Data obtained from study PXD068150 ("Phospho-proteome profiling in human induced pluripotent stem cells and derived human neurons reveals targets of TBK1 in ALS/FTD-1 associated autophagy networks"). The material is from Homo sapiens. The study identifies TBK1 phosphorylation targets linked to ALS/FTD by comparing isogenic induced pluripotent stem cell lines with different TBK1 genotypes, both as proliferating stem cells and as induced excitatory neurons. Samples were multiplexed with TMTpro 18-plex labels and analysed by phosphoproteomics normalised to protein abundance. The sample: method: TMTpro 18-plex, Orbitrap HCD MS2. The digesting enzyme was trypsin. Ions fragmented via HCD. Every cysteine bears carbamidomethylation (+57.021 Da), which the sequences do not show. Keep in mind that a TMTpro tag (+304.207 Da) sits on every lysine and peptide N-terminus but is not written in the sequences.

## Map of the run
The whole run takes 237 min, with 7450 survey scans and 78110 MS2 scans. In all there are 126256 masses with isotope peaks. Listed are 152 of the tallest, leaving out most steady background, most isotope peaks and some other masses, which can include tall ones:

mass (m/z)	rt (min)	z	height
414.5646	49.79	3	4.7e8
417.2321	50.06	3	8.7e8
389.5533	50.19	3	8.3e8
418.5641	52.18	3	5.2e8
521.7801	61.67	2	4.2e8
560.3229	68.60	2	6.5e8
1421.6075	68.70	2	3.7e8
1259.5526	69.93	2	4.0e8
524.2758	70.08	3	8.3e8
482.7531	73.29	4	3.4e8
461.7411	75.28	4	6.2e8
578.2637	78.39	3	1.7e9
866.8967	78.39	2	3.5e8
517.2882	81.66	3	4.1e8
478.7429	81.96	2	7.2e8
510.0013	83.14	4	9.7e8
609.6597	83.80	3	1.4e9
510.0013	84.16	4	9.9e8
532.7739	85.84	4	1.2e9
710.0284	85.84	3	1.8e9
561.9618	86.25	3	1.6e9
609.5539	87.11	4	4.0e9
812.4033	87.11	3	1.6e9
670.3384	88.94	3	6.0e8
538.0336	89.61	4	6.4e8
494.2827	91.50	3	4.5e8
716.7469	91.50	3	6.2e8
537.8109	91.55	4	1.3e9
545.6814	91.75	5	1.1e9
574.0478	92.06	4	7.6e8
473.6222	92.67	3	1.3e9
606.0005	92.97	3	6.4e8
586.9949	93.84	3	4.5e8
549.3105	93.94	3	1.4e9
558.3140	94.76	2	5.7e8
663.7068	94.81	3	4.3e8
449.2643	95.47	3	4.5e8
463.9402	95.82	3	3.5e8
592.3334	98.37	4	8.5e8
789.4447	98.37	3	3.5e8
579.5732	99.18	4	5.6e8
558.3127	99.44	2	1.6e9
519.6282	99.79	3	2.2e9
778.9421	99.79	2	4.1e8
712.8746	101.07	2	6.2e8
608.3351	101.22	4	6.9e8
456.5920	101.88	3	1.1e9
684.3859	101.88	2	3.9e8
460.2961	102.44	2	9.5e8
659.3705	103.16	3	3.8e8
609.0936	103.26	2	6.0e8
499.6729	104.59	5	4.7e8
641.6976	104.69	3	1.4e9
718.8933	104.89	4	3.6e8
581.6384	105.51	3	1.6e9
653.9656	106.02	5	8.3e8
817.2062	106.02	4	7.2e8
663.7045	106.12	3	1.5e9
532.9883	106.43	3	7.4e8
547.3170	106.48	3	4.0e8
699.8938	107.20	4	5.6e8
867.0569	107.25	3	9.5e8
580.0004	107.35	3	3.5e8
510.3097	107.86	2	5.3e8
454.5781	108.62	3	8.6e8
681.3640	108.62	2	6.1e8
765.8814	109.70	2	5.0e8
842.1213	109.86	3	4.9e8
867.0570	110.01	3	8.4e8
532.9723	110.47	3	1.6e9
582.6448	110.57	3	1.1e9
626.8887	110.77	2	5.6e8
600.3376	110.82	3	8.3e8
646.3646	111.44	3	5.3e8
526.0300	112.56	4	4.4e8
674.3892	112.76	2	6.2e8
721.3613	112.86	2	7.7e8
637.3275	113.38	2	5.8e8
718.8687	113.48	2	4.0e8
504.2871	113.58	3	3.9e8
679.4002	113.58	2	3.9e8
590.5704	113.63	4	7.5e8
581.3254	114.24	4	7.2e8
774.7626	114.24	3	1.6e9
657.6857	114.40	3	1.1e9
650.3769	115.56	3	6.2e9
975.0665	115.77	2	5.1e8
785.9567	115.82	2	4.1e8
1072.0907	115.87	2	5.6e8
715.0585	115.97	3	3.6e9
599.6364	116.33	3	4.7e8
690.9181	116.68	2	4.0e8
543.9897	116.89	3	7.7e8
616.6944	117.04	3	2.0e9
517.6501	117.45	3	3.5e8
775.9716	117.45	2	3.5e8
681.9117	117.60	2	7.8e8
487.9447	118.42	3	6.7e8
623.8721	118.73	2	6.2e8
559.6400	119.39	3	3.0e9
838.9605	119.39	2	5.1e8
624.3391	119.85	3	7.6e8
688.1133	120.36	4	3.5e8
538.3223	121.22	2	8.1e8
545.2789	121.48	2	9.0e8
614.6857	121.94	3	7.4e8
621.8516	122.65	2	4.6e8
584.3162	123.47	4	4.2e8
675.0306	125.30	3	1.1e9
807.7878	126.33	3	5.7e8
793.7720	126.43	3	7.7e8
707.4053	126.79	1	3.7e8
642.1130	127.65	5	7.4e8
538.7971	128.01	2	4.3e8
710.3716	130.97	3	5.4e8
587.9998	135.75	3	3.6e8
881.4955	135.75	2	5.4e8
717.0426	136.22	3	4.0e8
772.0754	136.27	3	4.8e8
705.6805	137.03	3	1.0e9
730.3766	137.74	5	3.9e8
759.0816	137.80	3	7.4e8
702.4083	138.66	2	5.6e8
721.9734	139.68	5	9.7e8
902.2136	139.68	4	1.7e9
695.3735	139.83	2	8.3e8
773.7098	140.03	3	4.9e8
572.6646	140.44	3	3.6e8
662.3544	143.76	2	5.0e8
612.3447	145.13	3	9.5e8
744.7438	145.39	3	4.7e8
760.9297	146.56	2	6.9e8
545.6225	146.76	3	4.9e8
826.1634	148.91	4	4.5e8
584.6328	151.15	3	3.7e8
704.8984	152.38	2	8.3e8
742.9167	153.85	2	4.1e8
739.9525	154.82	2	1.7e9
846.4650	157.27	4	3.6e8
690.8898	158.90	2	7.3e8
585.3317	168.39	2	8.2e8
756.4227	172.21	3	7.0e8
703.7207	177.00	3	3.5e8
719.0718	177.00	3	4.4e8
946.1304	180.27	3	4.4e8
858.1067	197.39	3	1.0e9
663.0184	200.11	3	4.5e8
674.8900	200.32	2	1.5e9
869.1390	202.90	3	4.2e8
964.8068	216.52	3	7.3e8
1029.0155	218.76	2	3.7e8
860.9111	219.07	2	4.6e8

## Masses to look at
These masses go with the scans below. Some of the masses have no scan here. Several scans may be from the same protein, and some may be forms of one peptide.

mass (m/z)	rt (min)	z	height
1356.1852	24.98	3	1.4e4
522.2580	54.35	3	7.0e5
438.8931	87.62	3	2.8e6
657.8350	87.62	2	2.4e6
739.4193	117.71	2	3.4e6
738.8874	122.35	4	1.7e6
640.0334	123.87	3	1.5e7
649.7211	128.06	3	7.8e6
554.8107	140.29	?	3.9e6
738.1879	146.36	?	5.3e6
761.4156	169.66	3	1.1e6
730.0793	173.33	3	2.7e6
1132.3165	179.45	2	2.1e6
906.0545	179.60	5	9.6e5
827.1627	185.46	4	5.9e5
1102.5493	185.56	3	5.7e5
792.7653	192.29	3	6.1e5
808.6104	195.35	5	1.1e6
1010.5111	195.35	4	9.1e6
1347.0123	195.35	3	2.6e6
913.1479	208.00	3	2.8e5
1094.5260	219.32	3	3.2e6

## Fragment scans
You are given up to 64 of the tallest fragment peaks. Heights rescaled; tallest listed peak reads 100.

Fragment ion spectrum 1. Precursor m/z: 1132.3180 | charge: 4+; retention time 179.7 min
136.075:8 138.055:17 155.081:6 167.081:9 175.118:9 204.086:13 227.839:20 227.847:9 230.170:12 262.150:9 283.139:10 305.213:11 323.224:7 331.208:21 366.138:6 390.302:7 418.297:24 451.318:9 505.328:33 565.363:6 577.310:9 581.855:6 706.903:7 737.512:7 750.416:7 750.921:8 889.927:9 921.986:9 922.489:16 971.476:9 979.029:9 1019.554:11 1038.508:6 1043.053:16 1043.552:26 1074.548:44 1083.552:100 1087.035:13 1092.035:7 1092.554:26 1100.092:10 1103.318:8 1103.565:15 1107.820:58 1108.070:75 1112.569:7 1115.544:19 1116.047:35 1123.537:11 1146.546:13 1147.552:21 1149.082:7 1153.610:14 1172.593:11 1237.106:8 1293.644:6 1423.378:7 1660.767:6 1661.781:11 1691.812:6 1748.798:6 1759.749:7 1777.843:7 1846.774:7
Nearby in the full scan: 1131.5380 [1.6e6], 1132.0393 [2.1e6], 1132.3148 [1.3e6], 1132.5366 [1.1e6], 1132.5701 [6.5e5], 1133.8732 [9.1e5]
Peak identities: {"y_1 +R": 175.118, "y_2 +S": 262.150, "y_7": 1153.610, "y_7++": 577.310, "y_13": 1777.843, "y_16++ +GQL": 1038.508, "y_17++ +P": 1087.035, "y_18++ +G": 1115.544, "b_1 +K": 737.512, "b_13++": 1092.035, "b_5-H3PO4++": 581.855, "b_7-H3PO4++": 706.903, "b_8-H3PO4++": 750.416, "b_11-H3PO4++": 921.986, "b_13-H3PO4++": 1043.053, "Y immonium": 136.075, "whole tag": 305.213, "b_8-H3PO4++ M+1": 750.921, "b_11-H3PO4++ M+1": 922.489, "b_13-H3PO4++ M+1": 1043.552, "y_18++ M+1": 1116.047}
Assignment: KIS(+79.97)ENSYSLDDLEIGPGQLSSSTFDSEKNESR via the M+1 peak
Confidence in the match: fairly high
Competing matches: KISENS(+79.97)YSLDDLEIGPGQLSSSTFDSEKNESR via the M+1 peak - very low
These differ only in where the modification sits.
Source protein: LIM domain and actin-binding protein 1 (LIMA1, Q9UHB6)

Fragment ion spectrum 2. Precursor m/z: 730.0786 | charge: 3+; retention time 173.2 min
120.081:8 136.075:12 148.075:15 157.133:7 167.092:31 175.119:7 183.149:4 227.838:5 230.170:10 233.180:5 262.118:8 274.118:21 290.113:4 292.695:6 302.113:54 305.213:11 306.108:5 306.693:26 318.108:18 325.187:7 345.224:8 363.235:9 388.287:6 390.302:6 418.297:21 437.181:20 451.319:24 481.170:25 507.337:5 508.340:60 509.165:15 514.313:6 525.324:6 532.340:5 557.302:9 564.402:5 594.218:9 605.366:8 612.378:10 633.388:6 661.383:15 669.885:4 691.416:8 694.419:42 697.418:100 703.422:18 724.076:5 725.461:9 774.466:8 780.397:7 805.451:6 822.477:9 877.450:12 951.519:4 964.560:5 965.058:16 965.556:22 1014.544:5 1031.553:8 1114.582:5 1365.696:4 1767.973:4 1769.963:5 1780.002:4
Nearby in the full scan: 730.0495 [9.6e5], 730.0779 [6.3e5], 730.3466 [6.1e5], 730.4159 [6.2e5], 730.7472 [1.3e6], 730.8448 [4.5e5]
Peak identities: {"y_1 +K": 451.319, "y_2 +I": 564.402, "y_12": 1769.963, "b_2 +NL": 532.340, "b_3 +E": 661.383, "b_4 +L": 774.466, "b_6++ +PR": 514.313, "b_8-H3PO4++": 605.366, "b_9-H3PO4++": 669.885, "a_3": 633.388, "p-H3PO4+++": 697.418, "p-H2O+++": 724.076, "whole tag": 305.213}
Assignment: NLELPRLS(+79.97)ETSIK
Confidence in the match: fairly high
Competing matches: none in contention
Source protein: LIM domain and actin-binding protein 1 (LIMA1, Q9UHB6)

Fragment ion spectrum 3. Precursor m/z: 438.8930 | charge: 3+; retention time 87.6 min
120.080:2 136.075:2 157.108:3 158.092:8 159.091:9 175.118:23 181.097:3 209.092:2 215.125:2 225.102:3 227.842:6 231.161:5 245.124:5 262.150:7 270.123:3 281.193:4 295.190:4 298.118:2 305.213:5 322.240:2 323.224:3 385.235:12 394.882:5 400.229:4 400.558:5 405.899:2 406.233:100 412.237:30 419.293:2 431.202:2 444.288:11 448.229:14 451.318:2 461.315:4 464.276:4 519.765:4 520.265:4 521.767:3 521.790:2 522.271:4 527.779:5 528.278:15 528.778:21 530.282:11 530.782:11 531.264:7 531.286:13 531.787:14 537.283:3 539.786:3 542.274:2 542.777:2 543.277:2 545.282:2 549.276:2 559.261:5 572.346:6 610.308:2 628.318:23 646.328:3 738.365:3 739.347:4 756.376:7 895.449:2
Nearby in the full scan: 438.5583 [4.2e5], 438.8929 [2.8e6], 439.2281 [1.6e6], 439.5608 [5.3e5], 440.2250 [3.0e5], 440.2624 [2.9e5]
Peak identities: {"y_1 +R": 175.118, "y_2 +S": 262.150, "y_3 +W": 448.229, "b_1 +R": 461.315, "b_1++": 231.161, "b_2++ +Q": 295.190, "y_1-H2O": 157.108, "y_1-NH3": 158.092, "y_2-NH3": 245.124, "y_3-NH3": 431.202, "y_4-H3PO4": 531.264, "y_5-H3PO4": 628.318, "y_6-H3PO4": 756.376, "b_2-NH3": 572.346, "b_4-H3PO4++": 385.235, "b_6-H3PO4++": 521.790, "p-H3PO4+++": 406.233, "W immonium": 159.091, "whole tag": 305.213}
Assignment: RQPT(+79.97)WSR
Confidence in the match: fairly high
Competing matches: none in contention

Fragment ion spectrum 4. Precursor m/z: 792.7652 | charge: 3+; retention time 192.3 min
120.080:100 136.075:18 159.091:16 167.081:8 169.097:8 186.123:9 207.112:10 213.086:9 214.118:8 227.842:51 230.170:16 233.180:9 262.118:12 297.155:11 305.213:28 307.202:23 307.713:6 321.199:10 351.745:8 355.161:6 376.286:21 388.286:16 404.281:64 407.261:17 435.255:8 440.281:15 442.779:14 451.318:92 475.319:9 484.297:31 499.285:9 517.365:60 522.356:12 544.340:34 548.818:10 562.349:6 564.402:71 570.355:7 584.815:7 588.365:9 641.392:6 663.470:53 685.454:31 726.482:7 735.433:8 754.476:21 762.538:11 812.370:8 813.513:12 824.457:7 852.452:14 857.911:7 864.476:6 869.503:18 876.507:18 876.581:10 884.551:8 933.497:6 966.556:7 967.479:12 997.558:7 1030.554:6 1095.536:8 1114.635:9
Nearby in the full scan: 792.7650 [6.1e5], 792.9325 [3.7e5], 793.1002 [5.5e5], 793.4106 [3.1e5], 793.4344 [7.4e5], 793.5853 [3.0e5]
Peak identities: {"y_1 +K": 451.318, "y_2 +I": 564.402, "y_3 +V": 663.470, "y_4 +V": 762.538, "y_5 +N": 876.581, "b_1 +V": 404.281, "b_2 +A": 475.319, "b_5 +S(+79.97)PL": 852.452, "b_6 +D": 967.479, "b_7 +Q": 1095.536, "b_3-H3PO4": 544.340, "b_4-H3PO4": 641.392, "b_5-H3PO4": 754.476, "b_6-H3PO4": 869.503, "b_7-H3PO4": 997.558, "a_1": 376.286, "a_5": 824.457, "internal NV-CO": 186.123, "internal NV": 214.118, "internal FN": 262.118, "F immonium": 120.080, "whole tag": 305.213}
Assignment: VAS(+79.97)PLDQNGSFNVVIK
Confidence in the match: high
Competing matches: none in contention
Source protein: MAX gene-associated protein (MGA, Q8IWI9)

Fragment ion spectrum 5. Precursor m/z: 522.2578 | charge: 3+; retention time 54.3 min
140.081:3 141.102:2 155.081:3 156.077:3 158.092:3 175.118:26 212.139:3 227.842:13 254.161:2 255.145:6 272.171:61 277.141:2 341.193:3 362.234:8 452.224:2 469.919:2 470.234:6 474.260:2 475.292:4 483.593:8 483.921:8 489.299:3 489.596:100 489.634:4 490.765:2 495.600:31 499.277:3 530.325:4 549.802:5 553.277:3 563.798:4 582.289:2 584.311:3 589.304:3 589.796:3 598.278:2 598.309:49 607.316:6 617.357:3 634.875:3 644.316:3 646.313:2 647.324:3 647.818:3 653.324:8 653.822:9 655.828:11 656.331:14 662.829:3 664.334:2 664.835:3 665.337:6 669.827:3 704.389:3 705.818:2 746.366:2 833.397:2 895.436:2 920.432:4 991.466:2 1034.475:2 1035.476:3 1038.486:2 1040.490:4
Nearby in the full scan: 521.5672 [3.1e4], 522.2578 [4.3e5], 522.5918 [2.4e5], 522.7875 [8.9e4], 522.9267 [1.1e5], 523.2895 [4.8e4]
Peak identities: {"y_1 +R": 175.118, "y_2 +P": 272.171, "b_1 +G": 362.234, "b_3 +PA": 530.325, "b_4 +S": 617.357, "b_5 +S": 704.389, "b_7++ +HR": 499.277, "b_8++ +E": 563.798, "y_1-NH3": 158.092, "y_2-H2O": 254.161, "y_2-NH3": 255.145, "y_3-H3PO4": 341.193, "y_4-H3PO4": 470.234, "y_10-H3PO4++": 553.277, "b_7-NH3++": 490.765, "b_9-H3PO4++": 598.309, "p-H3PO4+++": 489.596}
Assignment: GPASSHRES(+79.97)PR
Confidence in the match: high
Competing matches: none in contention
Source protein: Metallo-beta-lactamase domain-containing protein 1 (MBLAC1, A4D2B0)

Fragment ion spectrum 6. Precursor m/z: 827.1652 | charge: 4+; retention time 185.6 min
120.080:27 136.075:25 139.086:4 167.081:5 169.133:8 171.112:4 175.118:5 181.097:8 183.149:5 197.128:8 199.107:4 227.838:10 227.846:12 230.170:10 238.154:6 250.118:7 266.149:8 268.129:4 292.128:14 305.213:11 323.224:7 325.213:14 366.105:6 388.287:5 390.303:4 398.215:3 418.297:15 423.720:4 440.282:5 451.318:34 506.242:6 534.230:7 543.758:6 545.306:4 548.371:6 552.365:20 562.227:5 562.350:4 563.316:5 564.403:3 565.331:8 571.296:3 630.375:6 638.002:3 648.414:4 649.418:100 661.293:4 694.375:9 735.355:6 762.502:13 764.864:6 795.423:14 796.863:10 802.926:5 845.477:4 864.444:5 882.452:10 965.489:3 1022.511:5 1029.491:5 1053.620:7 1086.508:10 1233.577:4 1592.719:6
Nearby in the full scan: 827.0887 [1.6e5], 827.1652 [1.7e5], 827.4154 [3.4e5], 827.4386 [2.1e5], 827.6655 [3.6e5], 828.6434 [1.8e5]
Peak identities: {"y_1 +K": 451.318, "y_2 +T": 552.365, "y_3 +P": 649.418, "y_3++": 325.213, "y_4 +L": 762.502, "y_6 +YQ": 1053.620, "b_1 +L": 418.297, "b_2 +M(+15.99)": 565.331, "b_3 +E": 694.375, "b_4 +T": 795.423, "b_5 +S": 882.452, "b_6 +M(+15.99)": 1029.491, "b_7 +G": 1086.508, "b_8 +F": 1233.577, "b_12": 1592.719, "b_3-CH4SO": 630.375, "b_5-H2O": 864.444, "b_6-CH4SO": 965.489, "b_7-CH4SO": 1022.511, "a_1": 390.303, "internal PV-CO": 169.133, "internal PT-CO": 171.112, "internal PT-H2O": 181.097, "internal PV": 197.128, "internal PT": 199.107, "internal YQ": 292.128, "internal PTS(+79.97)": 366.105, "internal PTS(+79.97)PV": 562.227, "internal PTS(+79.97)PVV": 661.293, "F immonium": 120.080, "Y immonium": 136.075, "whole tag": 305.213}
Assignment: LM(+15.99)ETSM(+15.99)GFSSNAPTS(+79.97)PVVYQLPTK
Confidence in the match: fairly high
Competing matches: LM(+15.99)ETSM(+15.99)GFSSNAPT(+79.97)SPVVYQLPTK - very low
These differ only in where the modification sits.
Source protein: MAX gene-associated protein (MGA, Q8IWI9)

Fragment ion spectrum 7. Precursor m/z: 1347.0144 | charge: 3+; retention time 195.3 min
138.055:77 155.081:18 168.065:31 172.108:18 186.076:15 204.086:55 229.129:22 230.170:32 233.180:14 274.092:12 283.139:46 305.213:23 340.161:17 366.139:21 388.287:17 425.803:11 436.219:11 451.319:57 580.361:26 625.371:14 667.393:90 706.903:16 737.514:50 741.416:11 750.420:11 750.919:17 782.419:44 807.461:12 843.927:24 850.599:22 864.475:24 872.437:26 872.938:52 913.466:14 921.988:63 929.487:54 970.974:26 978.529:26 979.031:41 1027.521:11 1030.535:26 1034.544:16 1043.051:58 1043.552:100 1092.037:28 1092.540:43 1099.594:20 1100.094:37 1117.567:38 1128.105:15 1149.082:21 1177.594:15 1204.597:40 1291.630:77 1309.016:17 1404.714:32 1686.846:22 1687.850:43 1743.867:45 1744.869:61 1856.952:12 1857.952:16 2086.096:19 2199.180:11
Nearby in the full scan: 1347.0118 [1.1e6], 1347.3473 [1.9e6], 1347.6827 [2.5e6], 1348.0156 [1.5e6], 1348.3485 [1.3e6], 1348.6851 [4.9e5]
Peak identities: {"y_1 +K": 451.319, "y_2 +E": 580.361, "y_3 +S": 667.393, "y_4 +D": 782.419, "y_5 +F": 929.487, "y_6 +T": 1030.535, "y_7 +S": 1117.567, "y_8 +S": 1204.597, "y_9 +S": 1291.630, "y_10 +L": 1404.714, "y_13 +PGQ": 1686.846, "y_13++": 843.927, "y_14 +G": 1743.867, "y_14++": 872.437, "y_15 +I": 1856.952, "b_1 +K": 737.514, "b_2 +I": 850.599, "b_2++": 425.803, "b_10++": 913.466, "b_11++ +D": 970.974, "b_12++ +L": 1027.521, "b_13++ +E": 1092.037, "b_6-H3PO4++": 625.371, "b_7-H3PO4++": 706.903, "b_8-H3PO4++": 750.420, "b_10-H3PO4++": 864.475, "b_11-H3PO4++": 921.988, "b_12-H3PO4++": 978.529, "b_13-H3PO4++": 1043.051, "b_14-H3PO4++": 1099.594, "b_15-H3PO4++": 1128.105, "internal GP": 155.081, "internal PGQ": 283.139, "internal GPGQ": 340.161, "whole tag": 305.213, "b_8-H3PO4++ M+1": 750.919, "y_14++ M+1": 872.938, "b_12-H3PO4++ M+1": 979.031, "b_13-H3PO4++ M+1": 1043.552, "b_13++ M+1": 1092.540, "b_14-H3PO4++ M+1": 1100.094, "y_13 M+1": 1687.850, "y_14 M+1": 1744.869, "y_15 M+1": 1857.952}
Assignment: KISENS(+79.97)YSLDDLEIGPGQLSSSTFDSEK
Confidence in the match: medium
Competing matches: KIS(+79.97)ENSYSLDDLEIGPGQLSSSTFDSEK - very low
These differ only in where the modification sits.
Source protein: LIM domain and actin-binding protein 1 (LIMA1, Q9UHB6)

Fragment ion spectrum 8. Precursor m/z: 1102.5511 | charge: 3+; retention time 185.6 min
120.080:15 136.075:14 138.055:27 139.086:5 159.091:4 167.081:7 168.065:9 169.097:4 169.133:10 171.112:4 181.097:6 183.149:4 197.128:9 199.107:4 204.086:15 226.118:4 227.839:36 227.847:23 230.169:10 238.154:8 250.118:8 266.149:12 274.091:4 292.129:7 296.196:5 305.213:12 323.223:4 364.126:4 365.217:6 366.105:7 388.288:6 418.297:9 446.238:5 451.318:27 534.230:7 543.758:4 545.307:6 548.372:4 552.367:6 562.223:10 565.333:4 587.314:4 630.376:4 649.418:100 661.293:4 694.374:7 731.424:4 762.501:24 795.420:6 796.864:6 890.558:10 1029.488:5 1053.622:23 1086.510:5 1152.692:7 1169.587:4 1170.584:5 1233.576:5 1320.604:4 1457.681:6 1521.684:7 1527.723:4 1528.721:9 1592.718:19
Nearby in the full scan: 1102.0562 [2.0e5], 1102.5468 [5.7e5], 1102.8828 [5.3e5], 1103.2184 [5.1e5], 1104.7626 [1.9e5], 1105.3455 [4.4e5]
Same neutral mass as scan 6, at another charge and at about the same time. The peaks in common include scan 6's b_7, b_8, b_12, y_1, y_2, y_3, y_4 and y_6.
Peak identities: {"y_1 +K": 451.318, "y_2 +T": 552.367, "y_3 +P": 649.418, "y_4 +L": 762.501, "y_5 +Q": 890.558, "y_6 +Y": 1053.622, "y_7 +V": 1152.692, "b_1 +L": 418.297, "b_2 +M(+15.99)": 565.333, "b_3 +E": 694.374, "b_4 +T": 795.420, "b_6 +SM(+15.99)": 1029.488, "b_7 +G": 1086.510, "b_8 +F": 1233.576, "b_9 +S": 1320.604, "b_11 +SN": 1521.684, "b_12 +A": 1592.718, "b_3-CH4SO": 630.376, "b_4-CH4SO": 731.424, "b_11-CH4SO": 1457.681, "b_12-CH4SO": 1528.721, "internal AP": 169.097, "internal PV-CO": 169.133, "internal PT-CO": 171.112, "internal PT-H2O": 181.097, "internal PV": 197.128, "internal PT": 199.107, "internal YQ": 292.129, "internal PVV": 296.196, "internal S(+79.97)PV": 364.126, "internal PTS(+79.97)": 366.105, "internal PTS(+79.97)PV": 562.223, "internal PVVYQ": 587.314, "internal PTS(+79.97)PVV": 661.293, "F immonium": 120.080, "Y immonium": 136.075, "whole tag": 305.213}
Assignment: LM(+15.99)ETSM(+15.99)GFSSNAPTS(+79.97)PVVYQLPTK
Confidence in the match: fairly high
Competing matches: LM(+15.99)ETSM(+15.99)GFSSNAPT(+79.97)SPVVYQLPTK - very low
These differ only in where the modification sits.
Source protein: MAX gene-associated protein (MGA, Q8IWI9)

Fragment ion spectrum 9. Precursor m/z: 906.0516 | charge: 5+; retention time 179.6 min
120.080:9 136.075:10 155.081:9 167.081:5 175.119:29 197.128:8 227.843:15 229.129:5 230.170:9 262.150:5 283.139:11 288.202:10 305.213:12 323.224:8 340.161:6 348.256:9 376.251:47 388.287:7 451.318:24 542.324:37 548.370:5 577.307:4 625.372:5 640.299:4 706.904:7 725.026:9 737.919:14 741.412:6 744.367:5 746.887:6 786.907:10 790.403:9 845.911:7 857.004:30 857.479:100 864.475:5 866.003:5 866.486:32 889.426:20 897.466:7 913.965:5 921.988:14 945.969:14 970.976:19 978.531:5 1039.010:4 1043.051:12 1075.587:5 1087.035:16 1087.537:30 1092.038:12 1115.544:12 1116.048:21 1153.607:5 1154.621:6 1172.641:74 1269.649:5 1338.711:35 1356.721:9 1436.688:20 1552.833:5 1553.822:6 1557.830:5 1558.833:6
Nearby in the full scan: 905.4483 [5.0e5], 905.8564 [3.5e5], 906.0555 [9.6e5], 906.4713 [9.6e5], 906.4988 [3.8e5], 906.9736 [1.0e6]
Peak identities: {"y_1 +R": 175.119, "y_2 +S": 262.150, "y_7": 1153.607, "y_7++": 577.307, "y_12++": 845.911, "y_13++ +S": 889.426, "y_14++ +L": 945.969, "y_16++ +GQ(+0.98)": 1039.010, "y_17++ +P": 1087.537, "y_18++ +G": 1116.048, "y_18+++": 744.367, "b_11++": 970.976, "b_13++ +LE": 1092.038, "b_6-H3PO4++": 625.372, "b_7-H3PO4++": 706.904, "b_7-H2O++": 746.887, "b_8-H2O++": 790.403, "b_10-H3PO4++": 864.475, "b_11-H3PO4++": 921.988, "b_12-H3PO4++": 978.531, "b_13-H3PO4++": 1043.051, "F immonium": 120.080, "Y immonium": 136.075, "whole tag": 305.213}
Assignment: KIS(+79.97)ENSYSLDDLEIGPGQ(+0.98)LSSSTFDSEKNESR
Confidence in the match: low
Competing matches: KIS(+79.97)ENSYSLDDLEIGPGQLSSSTFDSEKNESR via the M+1 peak - very low; KISENS(+79.97)YSLDDLEIGPGQLSSSTFDSEKNESR via the M+1 peak - very low
Source protein: LIM domain and actin-binding protein 1 (LIMA1, Q9UHB6)

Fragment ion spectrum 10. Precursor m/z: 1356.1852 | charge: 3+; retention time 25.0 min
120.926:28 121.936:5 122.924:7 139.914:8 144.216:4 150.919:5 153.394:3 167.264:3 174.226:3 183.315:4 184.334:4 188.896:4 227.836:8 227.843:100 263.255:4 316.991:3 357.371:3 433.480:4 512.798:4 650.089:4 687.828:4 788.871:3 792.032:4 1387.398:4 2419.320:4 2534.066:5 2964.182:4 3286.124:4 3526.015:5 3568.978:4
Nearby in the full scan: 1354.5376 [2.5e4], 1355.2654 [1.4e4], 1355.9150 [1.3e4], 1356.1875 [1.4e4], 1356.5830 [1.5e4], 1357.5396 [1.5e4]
Peak identities: -
Assignment: no peptide assigned

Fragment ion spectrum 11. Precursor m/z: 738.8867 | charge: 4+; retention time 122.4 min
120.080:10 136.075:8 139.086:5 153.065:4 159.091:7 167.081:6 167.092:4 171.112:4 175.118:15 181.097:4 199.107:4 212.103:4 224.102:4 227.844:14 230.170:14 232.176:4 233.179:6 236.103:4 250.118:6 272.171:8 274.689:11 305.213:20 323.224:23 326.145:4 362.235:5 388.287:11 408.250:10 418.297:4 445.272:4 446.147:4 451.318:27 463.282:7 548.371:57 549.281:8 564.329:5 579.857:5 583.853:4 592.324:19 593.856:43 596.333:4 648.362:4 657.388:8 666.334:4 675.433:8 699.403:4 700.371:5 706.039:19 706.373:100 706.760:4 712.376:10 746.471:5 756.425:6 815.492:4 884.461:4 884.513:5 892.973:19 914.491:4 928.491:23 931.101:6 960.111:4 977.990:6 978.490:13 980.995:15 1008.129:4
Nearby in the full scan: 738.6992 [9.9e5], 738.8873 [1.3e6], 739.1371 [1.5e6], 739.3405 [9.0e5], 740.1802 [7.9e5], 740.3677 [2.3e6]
Peak identities: {"y_1 +K": 451.318, "y_2 +P": 548.371, "y_2++": 274.689, "y_4 +PT": 746.471, "y_7++ +PSS(+79.97)": 549.281, "b_3 +SGF": 596.333, "b_6++ +SAK": 593.856, "b_8++ +PN": 699.403, "b_9++ +N": 756.425, "b_12++ +SGE": 892.973, "b_13++ +A": 928.491, "y_5-H3PO4": 815.492, "y_5-H3PO4++": 408.250, "b_12-NH3++": 884.461, "internal PNN": 326.145, "F immonium": 120.080, "whole tag": 305.213}
Assignment: SGFSAKPNNSGEAPSS(+79.97)PTPK
Confidence in the match: fairly high
Competing matches: none in contention
Source protein: DNA ligase 3 (LIG3, P49916)

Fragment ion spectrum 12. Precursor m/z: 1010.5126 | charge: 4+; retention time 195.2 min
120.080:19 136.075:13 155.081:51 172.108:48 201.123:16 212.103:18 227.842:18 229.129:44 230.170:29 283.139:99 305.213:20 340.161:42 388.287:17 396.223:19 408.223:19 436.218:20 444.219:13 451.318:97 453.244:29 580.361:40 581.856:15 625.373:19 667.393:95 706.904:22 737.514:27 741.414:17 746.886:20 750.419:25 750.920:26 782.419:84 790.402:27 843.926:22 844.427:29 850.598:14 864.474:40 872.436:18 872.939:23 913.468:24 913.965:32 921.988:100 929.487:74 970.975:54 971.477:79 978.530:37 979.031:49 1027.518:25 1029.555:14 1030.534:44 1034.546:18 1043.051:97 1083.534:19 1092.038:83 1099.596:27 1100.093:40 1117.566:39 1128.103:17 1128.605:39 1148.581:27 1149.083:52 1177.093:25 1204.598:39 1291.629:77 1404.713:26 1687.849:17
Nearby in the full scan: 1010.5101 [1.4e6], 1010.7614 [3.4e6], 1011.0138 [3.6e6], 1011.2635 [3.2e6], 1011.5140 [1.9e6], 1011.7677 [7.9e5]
Peak identities: {"y_1 +K": 451.318, "y_2 +E": 580.361, "y_3 +S": 667.393, "y_4 +D": 782.419, "y_5 +F": 929.487, "y_6 +T": 1030.534, "y_7 +S": 1117.566, "y_8 +S": 1204.598, "y_9 +S": 1291.629, "y_10 +L": 1404.713, "y_13++ +PGQ": 843.926, "y_14++ +G": 872.436, "b_1 +K": 737.514, "b_2 +I": 850.598, "b_10++": 913.468, "b_11++ +D": 970.975, "b_12++ +L": 1027.518, "b_13++ +E": 1092.038, "b_14++ +I": 1148.581, "b_15++ +G": 1177.093, "b_5-H3PO4++": 581.856, "b_6-H3PO4++": 625.373, "b_7-H3PO4++": 706.904, "b_7-H2O++": 746.886, "b_8-H3PO4++": 750.419, "b_8-H2O++": 790.402, "b_10-H3PO4++": 864.474, "b_11-H3PO4++": 921.988, "b_12-H3PO4++": 978.530, "b_13-H3PO4++": 1043.051, "b_13-NH3++": 1083.534, "b_14-H3PO4++": 1099.596, "b_15-H3PO4++": 1128.103, "internal GP": 155.081, "internal SL": 201.123, "internal GPG": 212.103, "internal PGQ": 283.139, "internal GPGQ": 340.161, "internal PGQL": 396.223, "F immonium": 120.080, "Y immonium": 136.075, "whole tag": 305.213, "b_8-H3PO4++ M+1": 750.920, "y_13++ M+1": 844.427, "y_14++ M+1": 872.939, "b_10++ M+1": 913.965, "b_11++ M+1": 971.477, "b_12-H3PO4++ M+1": 979.031, "b_14-H3PO4++ M+1": 1100.093, "b_15-H3PO4++ M+1": 1128.605, "b_14++ M+1": 1149.083}
Assignment: KIS(+79.97)ENSYSLDDLEIGPGQLSSSTFDSEK
Confidence in the match: fairly high
Competing matches: KISENS(+79.97)YSLDDLEIGPGQLSSSTFDSEK - very low
These differ only in where the modification sits.
Source protein: LIM domain and actin-binding protein 1 (LIMA1, Q9UHB6)

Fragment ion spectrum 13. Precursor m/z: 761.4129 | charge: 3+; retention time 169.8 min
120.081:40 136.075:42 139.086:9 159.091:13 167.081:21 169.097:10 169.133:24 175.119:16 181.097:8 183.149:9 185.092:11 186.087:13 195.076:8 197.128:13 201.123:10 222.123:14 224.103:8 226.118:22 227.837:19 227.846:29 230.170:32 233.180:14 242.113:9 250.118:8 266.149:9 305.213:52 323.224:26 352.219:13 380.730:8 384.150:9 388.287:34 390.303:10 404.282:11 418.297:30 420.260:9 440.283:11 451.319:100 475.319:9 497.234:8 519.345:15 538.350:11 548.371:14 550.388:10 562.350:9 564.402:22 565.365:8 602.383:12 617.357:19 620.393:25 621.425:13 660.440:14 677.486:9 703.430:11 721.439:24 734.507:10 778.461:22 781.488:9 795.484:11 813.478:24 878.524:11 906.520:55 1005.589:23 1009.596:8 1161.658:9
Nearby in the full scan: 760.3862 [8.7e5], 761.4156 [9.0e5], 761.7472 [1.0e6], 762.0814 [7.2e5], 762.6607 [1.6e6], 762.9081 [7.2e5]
Peak identities: {"y_5": 813.478, "y_7 +PV": 1009.596, "b_1 +L": 418.297, "b_2 +T": 519.345, "b_3 +T": 620.393, "b_4 +T": 721.439, "b_5 +G": 778.461, "b_6 +Q": 906.520, "b_7 +V": 1005.589, "b_3-H2O": 602.383, "b_4-H2O": 703.430, "a_1": 390.303, "a_6": 878.524, "F immonium": 120.081, "whole tag": 305.213}
Assignment: LTTTGQVTS(+79.97)PVKGASF
Confidence in the match: fairly high
Competing matches: LTTTGQVT(+79.97)SPVKGASF - very low
These differ only in where the modification sits.
Source protein: DNA ligase 3 (LIG3, P49916)

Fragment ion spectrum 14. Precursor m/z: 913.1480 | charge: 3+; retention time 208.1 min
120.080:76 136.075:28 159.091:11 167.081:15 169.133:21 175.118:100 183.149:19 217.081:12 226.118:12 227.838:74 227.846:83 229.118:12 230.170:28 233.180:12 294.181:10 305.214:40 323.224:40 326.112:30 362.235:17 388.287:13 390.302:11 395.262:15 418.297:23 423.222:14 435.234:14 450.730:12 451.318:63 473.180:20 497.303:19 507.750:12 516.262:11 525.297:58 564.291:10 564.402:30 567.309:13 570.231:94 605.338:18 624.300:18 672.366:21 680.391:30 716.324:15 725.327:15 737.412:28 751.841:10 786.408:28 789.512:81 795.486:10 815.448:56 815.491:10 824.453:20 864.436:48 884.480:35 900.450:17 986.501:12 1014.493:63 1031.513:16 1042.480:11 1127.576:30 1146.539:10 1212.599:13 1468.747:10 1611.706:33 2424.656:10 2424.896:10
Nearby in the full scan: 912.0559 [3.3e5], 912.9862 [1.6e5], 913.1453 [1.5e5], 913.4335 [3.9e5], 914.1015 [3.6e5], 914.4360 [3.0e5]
Peak identities: {"y_1 +K": 451.318, "y_2 +L": 564.402, "y_4 +PQ": 789.512, "y_4++": 395.262, "b_2 +DF": 567.309, "b_3 +L": 680.391, "b_4 +G": 737.412, "b_5 +F": 884.480, "b_6 +M(+15.99)": 1031.513, "b_7 +D": 1146.539, "F immonium": 120.080, "whole tag": 305.214}
Assignment: DFLGFM(+15.99)DTDSALSEVPQLK
Confidence in the match: high
Competing matches: none in contention
Source protein: MAX gene-associated protein (MGA, Q8IWI9)

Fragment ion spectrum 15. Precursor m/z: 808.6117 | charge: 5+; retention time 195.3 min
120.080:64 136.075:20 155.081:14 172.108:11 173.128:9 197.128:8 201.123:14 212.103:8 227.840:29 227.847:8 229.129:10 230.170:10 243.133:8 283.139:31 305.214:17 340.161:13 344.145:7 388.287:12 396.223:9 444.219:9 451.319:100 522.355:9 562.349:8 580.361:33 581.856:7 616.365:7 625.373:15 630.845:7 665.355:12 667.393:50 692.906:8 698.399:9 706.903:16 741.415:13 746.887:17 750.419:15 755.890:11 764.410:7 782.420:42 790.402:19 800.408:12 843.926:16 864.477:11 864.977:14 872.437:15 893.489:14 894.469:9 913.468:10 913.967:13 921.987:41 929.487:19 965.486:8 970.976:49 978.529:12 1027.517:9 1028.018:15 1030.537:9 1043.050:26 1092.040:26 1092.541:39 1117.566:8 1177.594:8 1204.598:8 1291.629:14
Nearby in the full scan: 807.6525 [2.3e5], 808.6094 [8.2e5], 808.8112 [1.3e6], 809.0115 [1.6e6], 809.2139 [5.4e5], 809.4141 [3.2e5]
The same neutral mass as scan 12, at another charge and at about the same time. Recurring here: that scan's y_4, y_5, y_6, y_7, y_8, y_9, y_13++ and y_14++.
Peak identities: {"y_1 +K": 451.319, "y_2 +E": 580.361, "y_3 +S": 667.393, "y_4 +D": 782.420, "y_5 +F": 929.487, "y_6 +T": 1030.537, "y_7 +S": 1117.566, "y_8 +S": 1204.598, "y_9 +S": 1291.629, "y_13++": 843.926, "y_14++ +G": 872.437, "b_5++": 630.845, "b_7++ +SY": 755.890, "b_10++ +SLD": 913.468, "b_11++ +D": 970.976, "b_12++ +L": 1027.517, "b_13++ +E": 1092.040, "y_2-H2O": 562.349, "y_4-H2O": 764.410, "b_5-H3PO4++": 581.856, "b_6-H3PO4++": 625.373, "b_6-H2O++": 665.355, "b_7-H3PO4++": 706.903, "b_7-H2O++": 746.887, "b_8-H3PO4++": 750.419, "b_8-H2O++": 790.402, "b_10-H3PO4++": 864.477, "b_11-H3PO4++": 921.987, "b_12-H3PO4++": 978.529, "b_13-H3PO4++": 1043.050, "internal GP": 155.081, "internal SL-CO": 173.128, "internal SL": 201.123, "internal GPG": 212.103, "internal LE": 243.133, "internal PGQ": 283.139, "internal GPGQ": 340.161, "internal LDD": 344.145, "internal PGQL": 396.223, "F immonium": 120.080, "Y immonium": 136.075, "whole tag": 305.214, "b_10-H3PO4++ M+1": 864.977, "b_10++ M+1": 913.967, "b_12++ M+1": 1028.018, "b_13++ M+1": 1092.541}
Assignment: KIS(+79.97)ENSYSLDDLEIGPGQLSSSTFDSEK
Confidence in the match: high
Competing matches: none in contention
Source protein: LIM domain and actin-binding protein 1 (LIMA1, Q9UHB6)

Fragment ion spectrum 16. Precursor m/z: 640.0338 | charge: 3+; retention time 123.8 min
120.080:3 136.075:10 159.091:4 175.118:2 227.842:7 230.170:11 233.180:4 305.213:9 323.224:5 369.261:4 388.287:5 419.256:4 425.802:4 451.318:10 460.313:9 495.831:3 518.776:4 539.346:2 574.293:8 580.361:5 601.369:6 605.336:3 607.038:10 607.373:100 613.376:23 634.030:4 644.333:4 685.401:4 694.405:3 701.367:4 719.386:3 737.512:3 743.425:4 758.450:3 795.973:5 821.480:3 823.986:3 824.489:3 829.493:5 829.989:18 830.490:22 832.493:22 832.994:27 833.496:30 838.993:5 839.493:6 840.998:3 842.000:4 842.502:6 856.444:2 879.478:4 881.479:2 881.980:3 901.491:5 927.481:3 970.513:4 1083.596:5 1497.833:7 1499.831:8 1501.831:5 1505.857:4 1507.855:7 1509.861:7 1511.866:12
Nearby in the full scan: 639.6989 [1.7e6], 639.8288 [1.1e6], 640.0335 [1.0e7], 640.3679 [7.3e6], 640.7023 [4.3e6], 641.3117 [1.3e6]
Peak identities: {"y_1 +K": 451.318, "y_2 +E": 580.361, "y_3 +Y": 743.425, "y_5 +AS": 901.491, "b_1 +K": 737.512, "b_1++": 369.261, "b_2++ +L": 425.802, "y_6-H3PO4": 970.513, "y_7-H3PO4": 1083.596, "b_3-H3PO4++": 460.313, "b_4-H3PO4++": 495.831, "b_5-H3PO4++": 539.346, "b_7-H3PO4++": 685.401, "p-H3PO4+++": 607.373, "p-H2O+++": 634.030, "Y immonium": 136.075, "whole tag": 305.213}
Assignment: KLS(+79.97)ASYEK
Confidence in the match: fairly high
Competing matches: none in contention
Source protein: F-box/WD repeat-containing protein 1A (BTRC, Q9Y297)

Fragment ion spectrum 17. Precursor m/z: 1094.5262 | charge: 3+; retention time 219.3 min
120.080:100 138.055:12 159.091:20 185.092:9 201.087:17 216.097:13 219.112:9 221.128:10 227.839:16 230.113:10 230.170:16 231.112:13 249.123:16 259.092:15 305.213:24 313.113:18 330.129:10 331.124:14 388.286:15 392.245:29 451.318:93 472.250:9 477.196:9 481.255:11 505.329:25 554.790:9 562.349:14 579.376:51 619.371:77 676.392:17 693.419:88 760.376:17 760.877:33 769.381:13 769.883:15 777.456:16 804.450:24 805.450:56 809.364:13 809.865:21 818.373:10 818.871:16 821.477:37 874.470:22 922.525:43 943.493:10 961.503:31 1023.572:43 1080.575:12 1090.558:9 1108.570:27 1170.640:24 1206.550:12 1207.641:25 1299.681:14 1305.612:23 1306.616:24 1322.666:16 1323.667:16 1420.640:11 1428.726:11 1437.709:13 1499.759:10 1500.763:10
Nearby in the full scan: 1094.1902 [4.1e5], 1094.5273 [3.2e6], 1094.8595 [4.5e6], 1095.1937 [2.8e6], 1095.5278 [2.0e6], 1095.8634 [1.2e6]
Peak identities: {"y_1 +K": 451.318, "y_2 +Q": 579.376, "y_3 +N": 693.419, "y_4 +Q": 821.477, "y_5 +T": 922.525, "y_6 +T": 1023.572, "y_7 +F": 1170.640, "y_8 +E": 1299.681, "y_9 +E": 1428.726, "y_10 +A": 1499.759, "b_1 +S": 392.245, "b_2 +L": 505.329, "b_3 +N": 619.371, "b_4 +W": 805.450, "b_7 +S(+79.97)SF": 1206.550, "b_8 +V": 1305.612, "b_9 +D": 1420.640, "y_2-NH3": 562.349, "y_3-NH3": 676.392, "y_4-NH3": 804.450, "b_5-H3PO4": 874.470, "b_6-H3PO4": 961.503, "b_7-H3PO4": 1108.570, "b_8-H3PO4": 1207.641, "b_9-H3PO4": 1322.666, "a_4": 777.456, "internal AE": 201.087, "internal NT": 216.097, "internal FA": 219.112, "internal TF-CO": 221.128, "internal TQ": 230.113, "internal TF-H2O": 231.112, "internal TF": 249.123, "internal EE": 259.092, "internal DNT-H2O": 313.113, "internal AEE": 330.129, "internal DNT": 331.124, "internal FAEE": 477.196, "F immonium": 120.080, "W immonium": 159.091, "whole tag": 305.213, "b_8 M+1": 1306.616, "b_9-H3PO4 M+1": 1323.667, "y_10 M+1": 1500.763}
Assignment: SLNWS(+79.97)SFVDNTFAEEFTTQNQK
Confidence in the match: medium
Competing matches: SLNWSS(+79.97)FVDNTFAEEFTTQNQK - very low
These differ only in where the modification sits.
Source protein: LIM domain and actin-binding protein 1 (LIMA1, Q9UHB6)

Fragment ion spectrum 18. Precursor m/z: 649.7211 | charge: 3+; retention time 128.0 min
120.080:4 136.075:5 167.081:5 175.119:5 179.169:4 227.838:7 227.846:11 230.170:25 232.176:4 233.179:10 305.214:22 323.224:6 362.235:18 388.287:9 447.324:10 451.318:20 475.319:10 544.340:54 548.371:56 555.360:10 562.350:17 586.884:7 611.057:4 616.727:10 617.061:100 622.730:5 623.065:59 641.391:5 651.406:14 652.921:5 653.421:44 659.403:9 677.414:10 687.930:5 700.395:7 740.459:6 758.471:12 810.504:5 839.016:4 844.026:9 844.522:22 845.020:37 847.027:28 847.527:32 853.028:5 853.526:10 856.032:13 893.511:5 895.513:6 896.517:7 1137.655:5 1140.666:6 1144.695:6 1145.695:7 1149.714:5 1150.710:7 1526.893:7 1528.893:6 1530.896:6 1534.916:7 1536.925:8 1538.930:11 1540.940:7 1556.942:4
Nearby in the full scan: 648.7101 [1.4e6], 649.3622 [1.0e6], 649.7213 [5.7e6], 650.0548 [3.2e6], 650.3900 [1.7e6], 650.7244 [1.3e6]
Peak identities: {"y_1 +K": 451.318, "y_2 +P": 548.371, "y_3 +E": 677.414, "y_4++ +K": 555.360, "y_6++ +PV": 653.421, "b_1 +G": 362.235, "b_2 +L": 475.319, "b_7++": 700.395, "y_3-H2O": 659.403, "y_7-H3PO4++": 687.930, "b_3-H3PO4": 544.340, "b_4-H3PO4": 641.391, "b_5-H3PO4": 740.459, "b_6-H3PO4++": 586.884, "b_7-H3PO4++": 651.406, "a_2": 447.324, "p-H3PO4+++": 617.061, "internal KE": 562.350, "internal PVKE": 758.471, "whole tag": 305.214}
Assignment: GLS(+79.97)PVKEPK
Confidence in the match: high
Competing matches: none in contention
Source protein: Nuclear protein MDM1 (MDM1, Q8TC05)

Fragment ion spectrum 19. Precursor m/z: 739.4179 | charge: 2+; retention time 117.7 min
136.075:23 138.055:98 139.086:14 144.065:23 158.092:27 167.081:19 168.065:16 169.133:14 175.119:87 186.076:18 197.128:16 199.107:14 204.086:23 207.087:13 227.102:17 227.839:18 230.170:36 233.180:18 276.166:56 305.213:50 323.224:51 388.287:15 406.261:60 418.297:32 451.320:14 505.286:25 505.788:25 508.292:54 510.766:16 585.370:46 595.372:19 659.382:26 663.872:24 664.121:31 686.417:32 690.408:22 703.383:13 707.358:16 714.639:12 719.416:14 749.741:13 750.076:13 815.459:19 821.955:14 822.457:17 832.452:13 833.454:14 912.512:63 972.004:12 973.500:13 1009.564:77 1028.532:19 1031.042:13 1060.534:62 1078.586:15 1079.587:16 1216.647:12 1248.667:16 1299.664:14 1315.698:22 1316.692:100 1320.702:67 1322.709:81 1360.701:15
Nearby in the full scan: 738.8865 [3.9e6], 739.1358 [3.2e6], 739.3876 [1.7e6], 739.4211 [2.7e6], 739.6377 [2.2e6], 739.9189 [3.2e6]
Peak identities: {"y_1 +R": 175.119, "y_6": 659.382, "y_9 +ANE": 973.500, "y_10 +S": 1060.534, "b_1 +I": 418.297, "b_4 +SAN": 690.408, "y_1-NH3": 158.092, "whole tag": 305.213}
Assignment: ISANENSLAVR
Confidence in the match: fairly high
Competing matches: none in contention
Source protein: LIM domain and actin-binding protein 1 (LIMA1, Q9UHB6)

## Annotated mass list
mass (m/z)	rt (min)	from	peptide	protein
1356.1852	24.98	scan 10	unknown	-
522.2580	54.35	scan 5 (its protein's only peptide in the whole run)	GPASSHRES(+79.97)PR	MBLAC1 (rests on one peptide)
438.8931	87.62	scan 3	RQPT(+79.97)WSR	-
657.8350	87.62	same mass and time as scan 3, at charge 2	RQPT(+79.97)WSR	-
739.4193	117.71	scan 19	ISANENSLAVR	LIMA1
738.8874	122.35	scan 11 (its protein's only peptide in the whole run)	SGFSAKPNNSGEAPSS(+79.97)PTPK	LIG3 (rests on one peptide)
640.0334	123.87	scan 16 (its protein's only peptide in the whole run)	KLS(+79.97)ASYEK	BTRC (rests on one peptide)
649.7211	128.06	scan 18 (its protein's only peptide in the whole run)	GLS(+79.97)PVKEPK	MDM1 (rests on one peptide)
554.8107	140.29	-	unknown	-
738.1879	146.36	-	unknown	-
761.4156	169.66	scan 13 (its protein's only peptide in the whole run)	LTTTGQVTS(+79.97)PVKGASF (site uncertain)	LIG3 (rests on one peptide)
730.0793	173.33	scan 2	NLELPRLS(+79.97)ETSIK	LIMA1
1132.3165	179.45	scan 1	KIS(+79.97)ENSYSLDDLEIGPGQLSSSTFDSEKNESR via the M+1 peak (site uncertain)	LIMA1
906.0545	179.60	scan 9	KIS(+79.97)ENSYSLDDLEIGPGQ(+0.98)LSSSTFDSEKNESR (modification uncertain)	LIMA1
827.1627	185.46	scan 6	LM(+15.99)ETSM(+15.99)GFSSNAPTS(+79.97)PVVYQLPTK (site uncertain)	MGA
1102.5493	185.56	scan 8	LM(+15.99)ETSM(+15.99)GFSSNAPTS(+79.97)PVVYQLPTK (site uncertain)	MGA
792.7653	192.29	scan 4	VAS(+79.97)PLDQNGSFNVVIK	MGA
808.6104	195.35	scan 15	KIS(+79.97)ENSYSLDDLEIGPGQLSSSTFDSEK	LIMA1
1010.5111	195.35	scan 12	KIS(+79.97)ENSYSLDDLEIGPGQLSSSTFDSEK (site uncertain)	LIMA1
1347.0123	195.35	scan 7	KISENS(+79.97)YSLDDLEIGPGQLSSSTFDSEK (site uncertain)	LIMA1
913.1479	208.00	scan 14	DFLGFM(+15.99)DTDSALSEVPQLK	MGA
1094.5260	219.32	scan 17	SLNWS(+79.97)SFVDNTFAEEFTTQNQK (site uncertain)	LIMA1

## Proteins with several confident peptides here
- Scans 1, 2, 7, 9, 12, 15, 17 and 19: 5 peptides of LIM domain and actin-binding protein 1 (LIMA1, Q9UHB6). These scans cover residues 223-254, 256-268, 325-335 and 704-725 of its 759 residues.
- Scans 4, 6, 8 and 14: 3 peptides of MAX gene-associated protein (MGA, Q8IWI9). These scans cover residues 331-349, 367-382 and 837-860 of its 3065 residues.
- Scans 11 and 13: 2 peptides of DNA ligase 3 (LIG3, P49916). These scans cover residues 202-217 and 227-246 of its 1009 residues.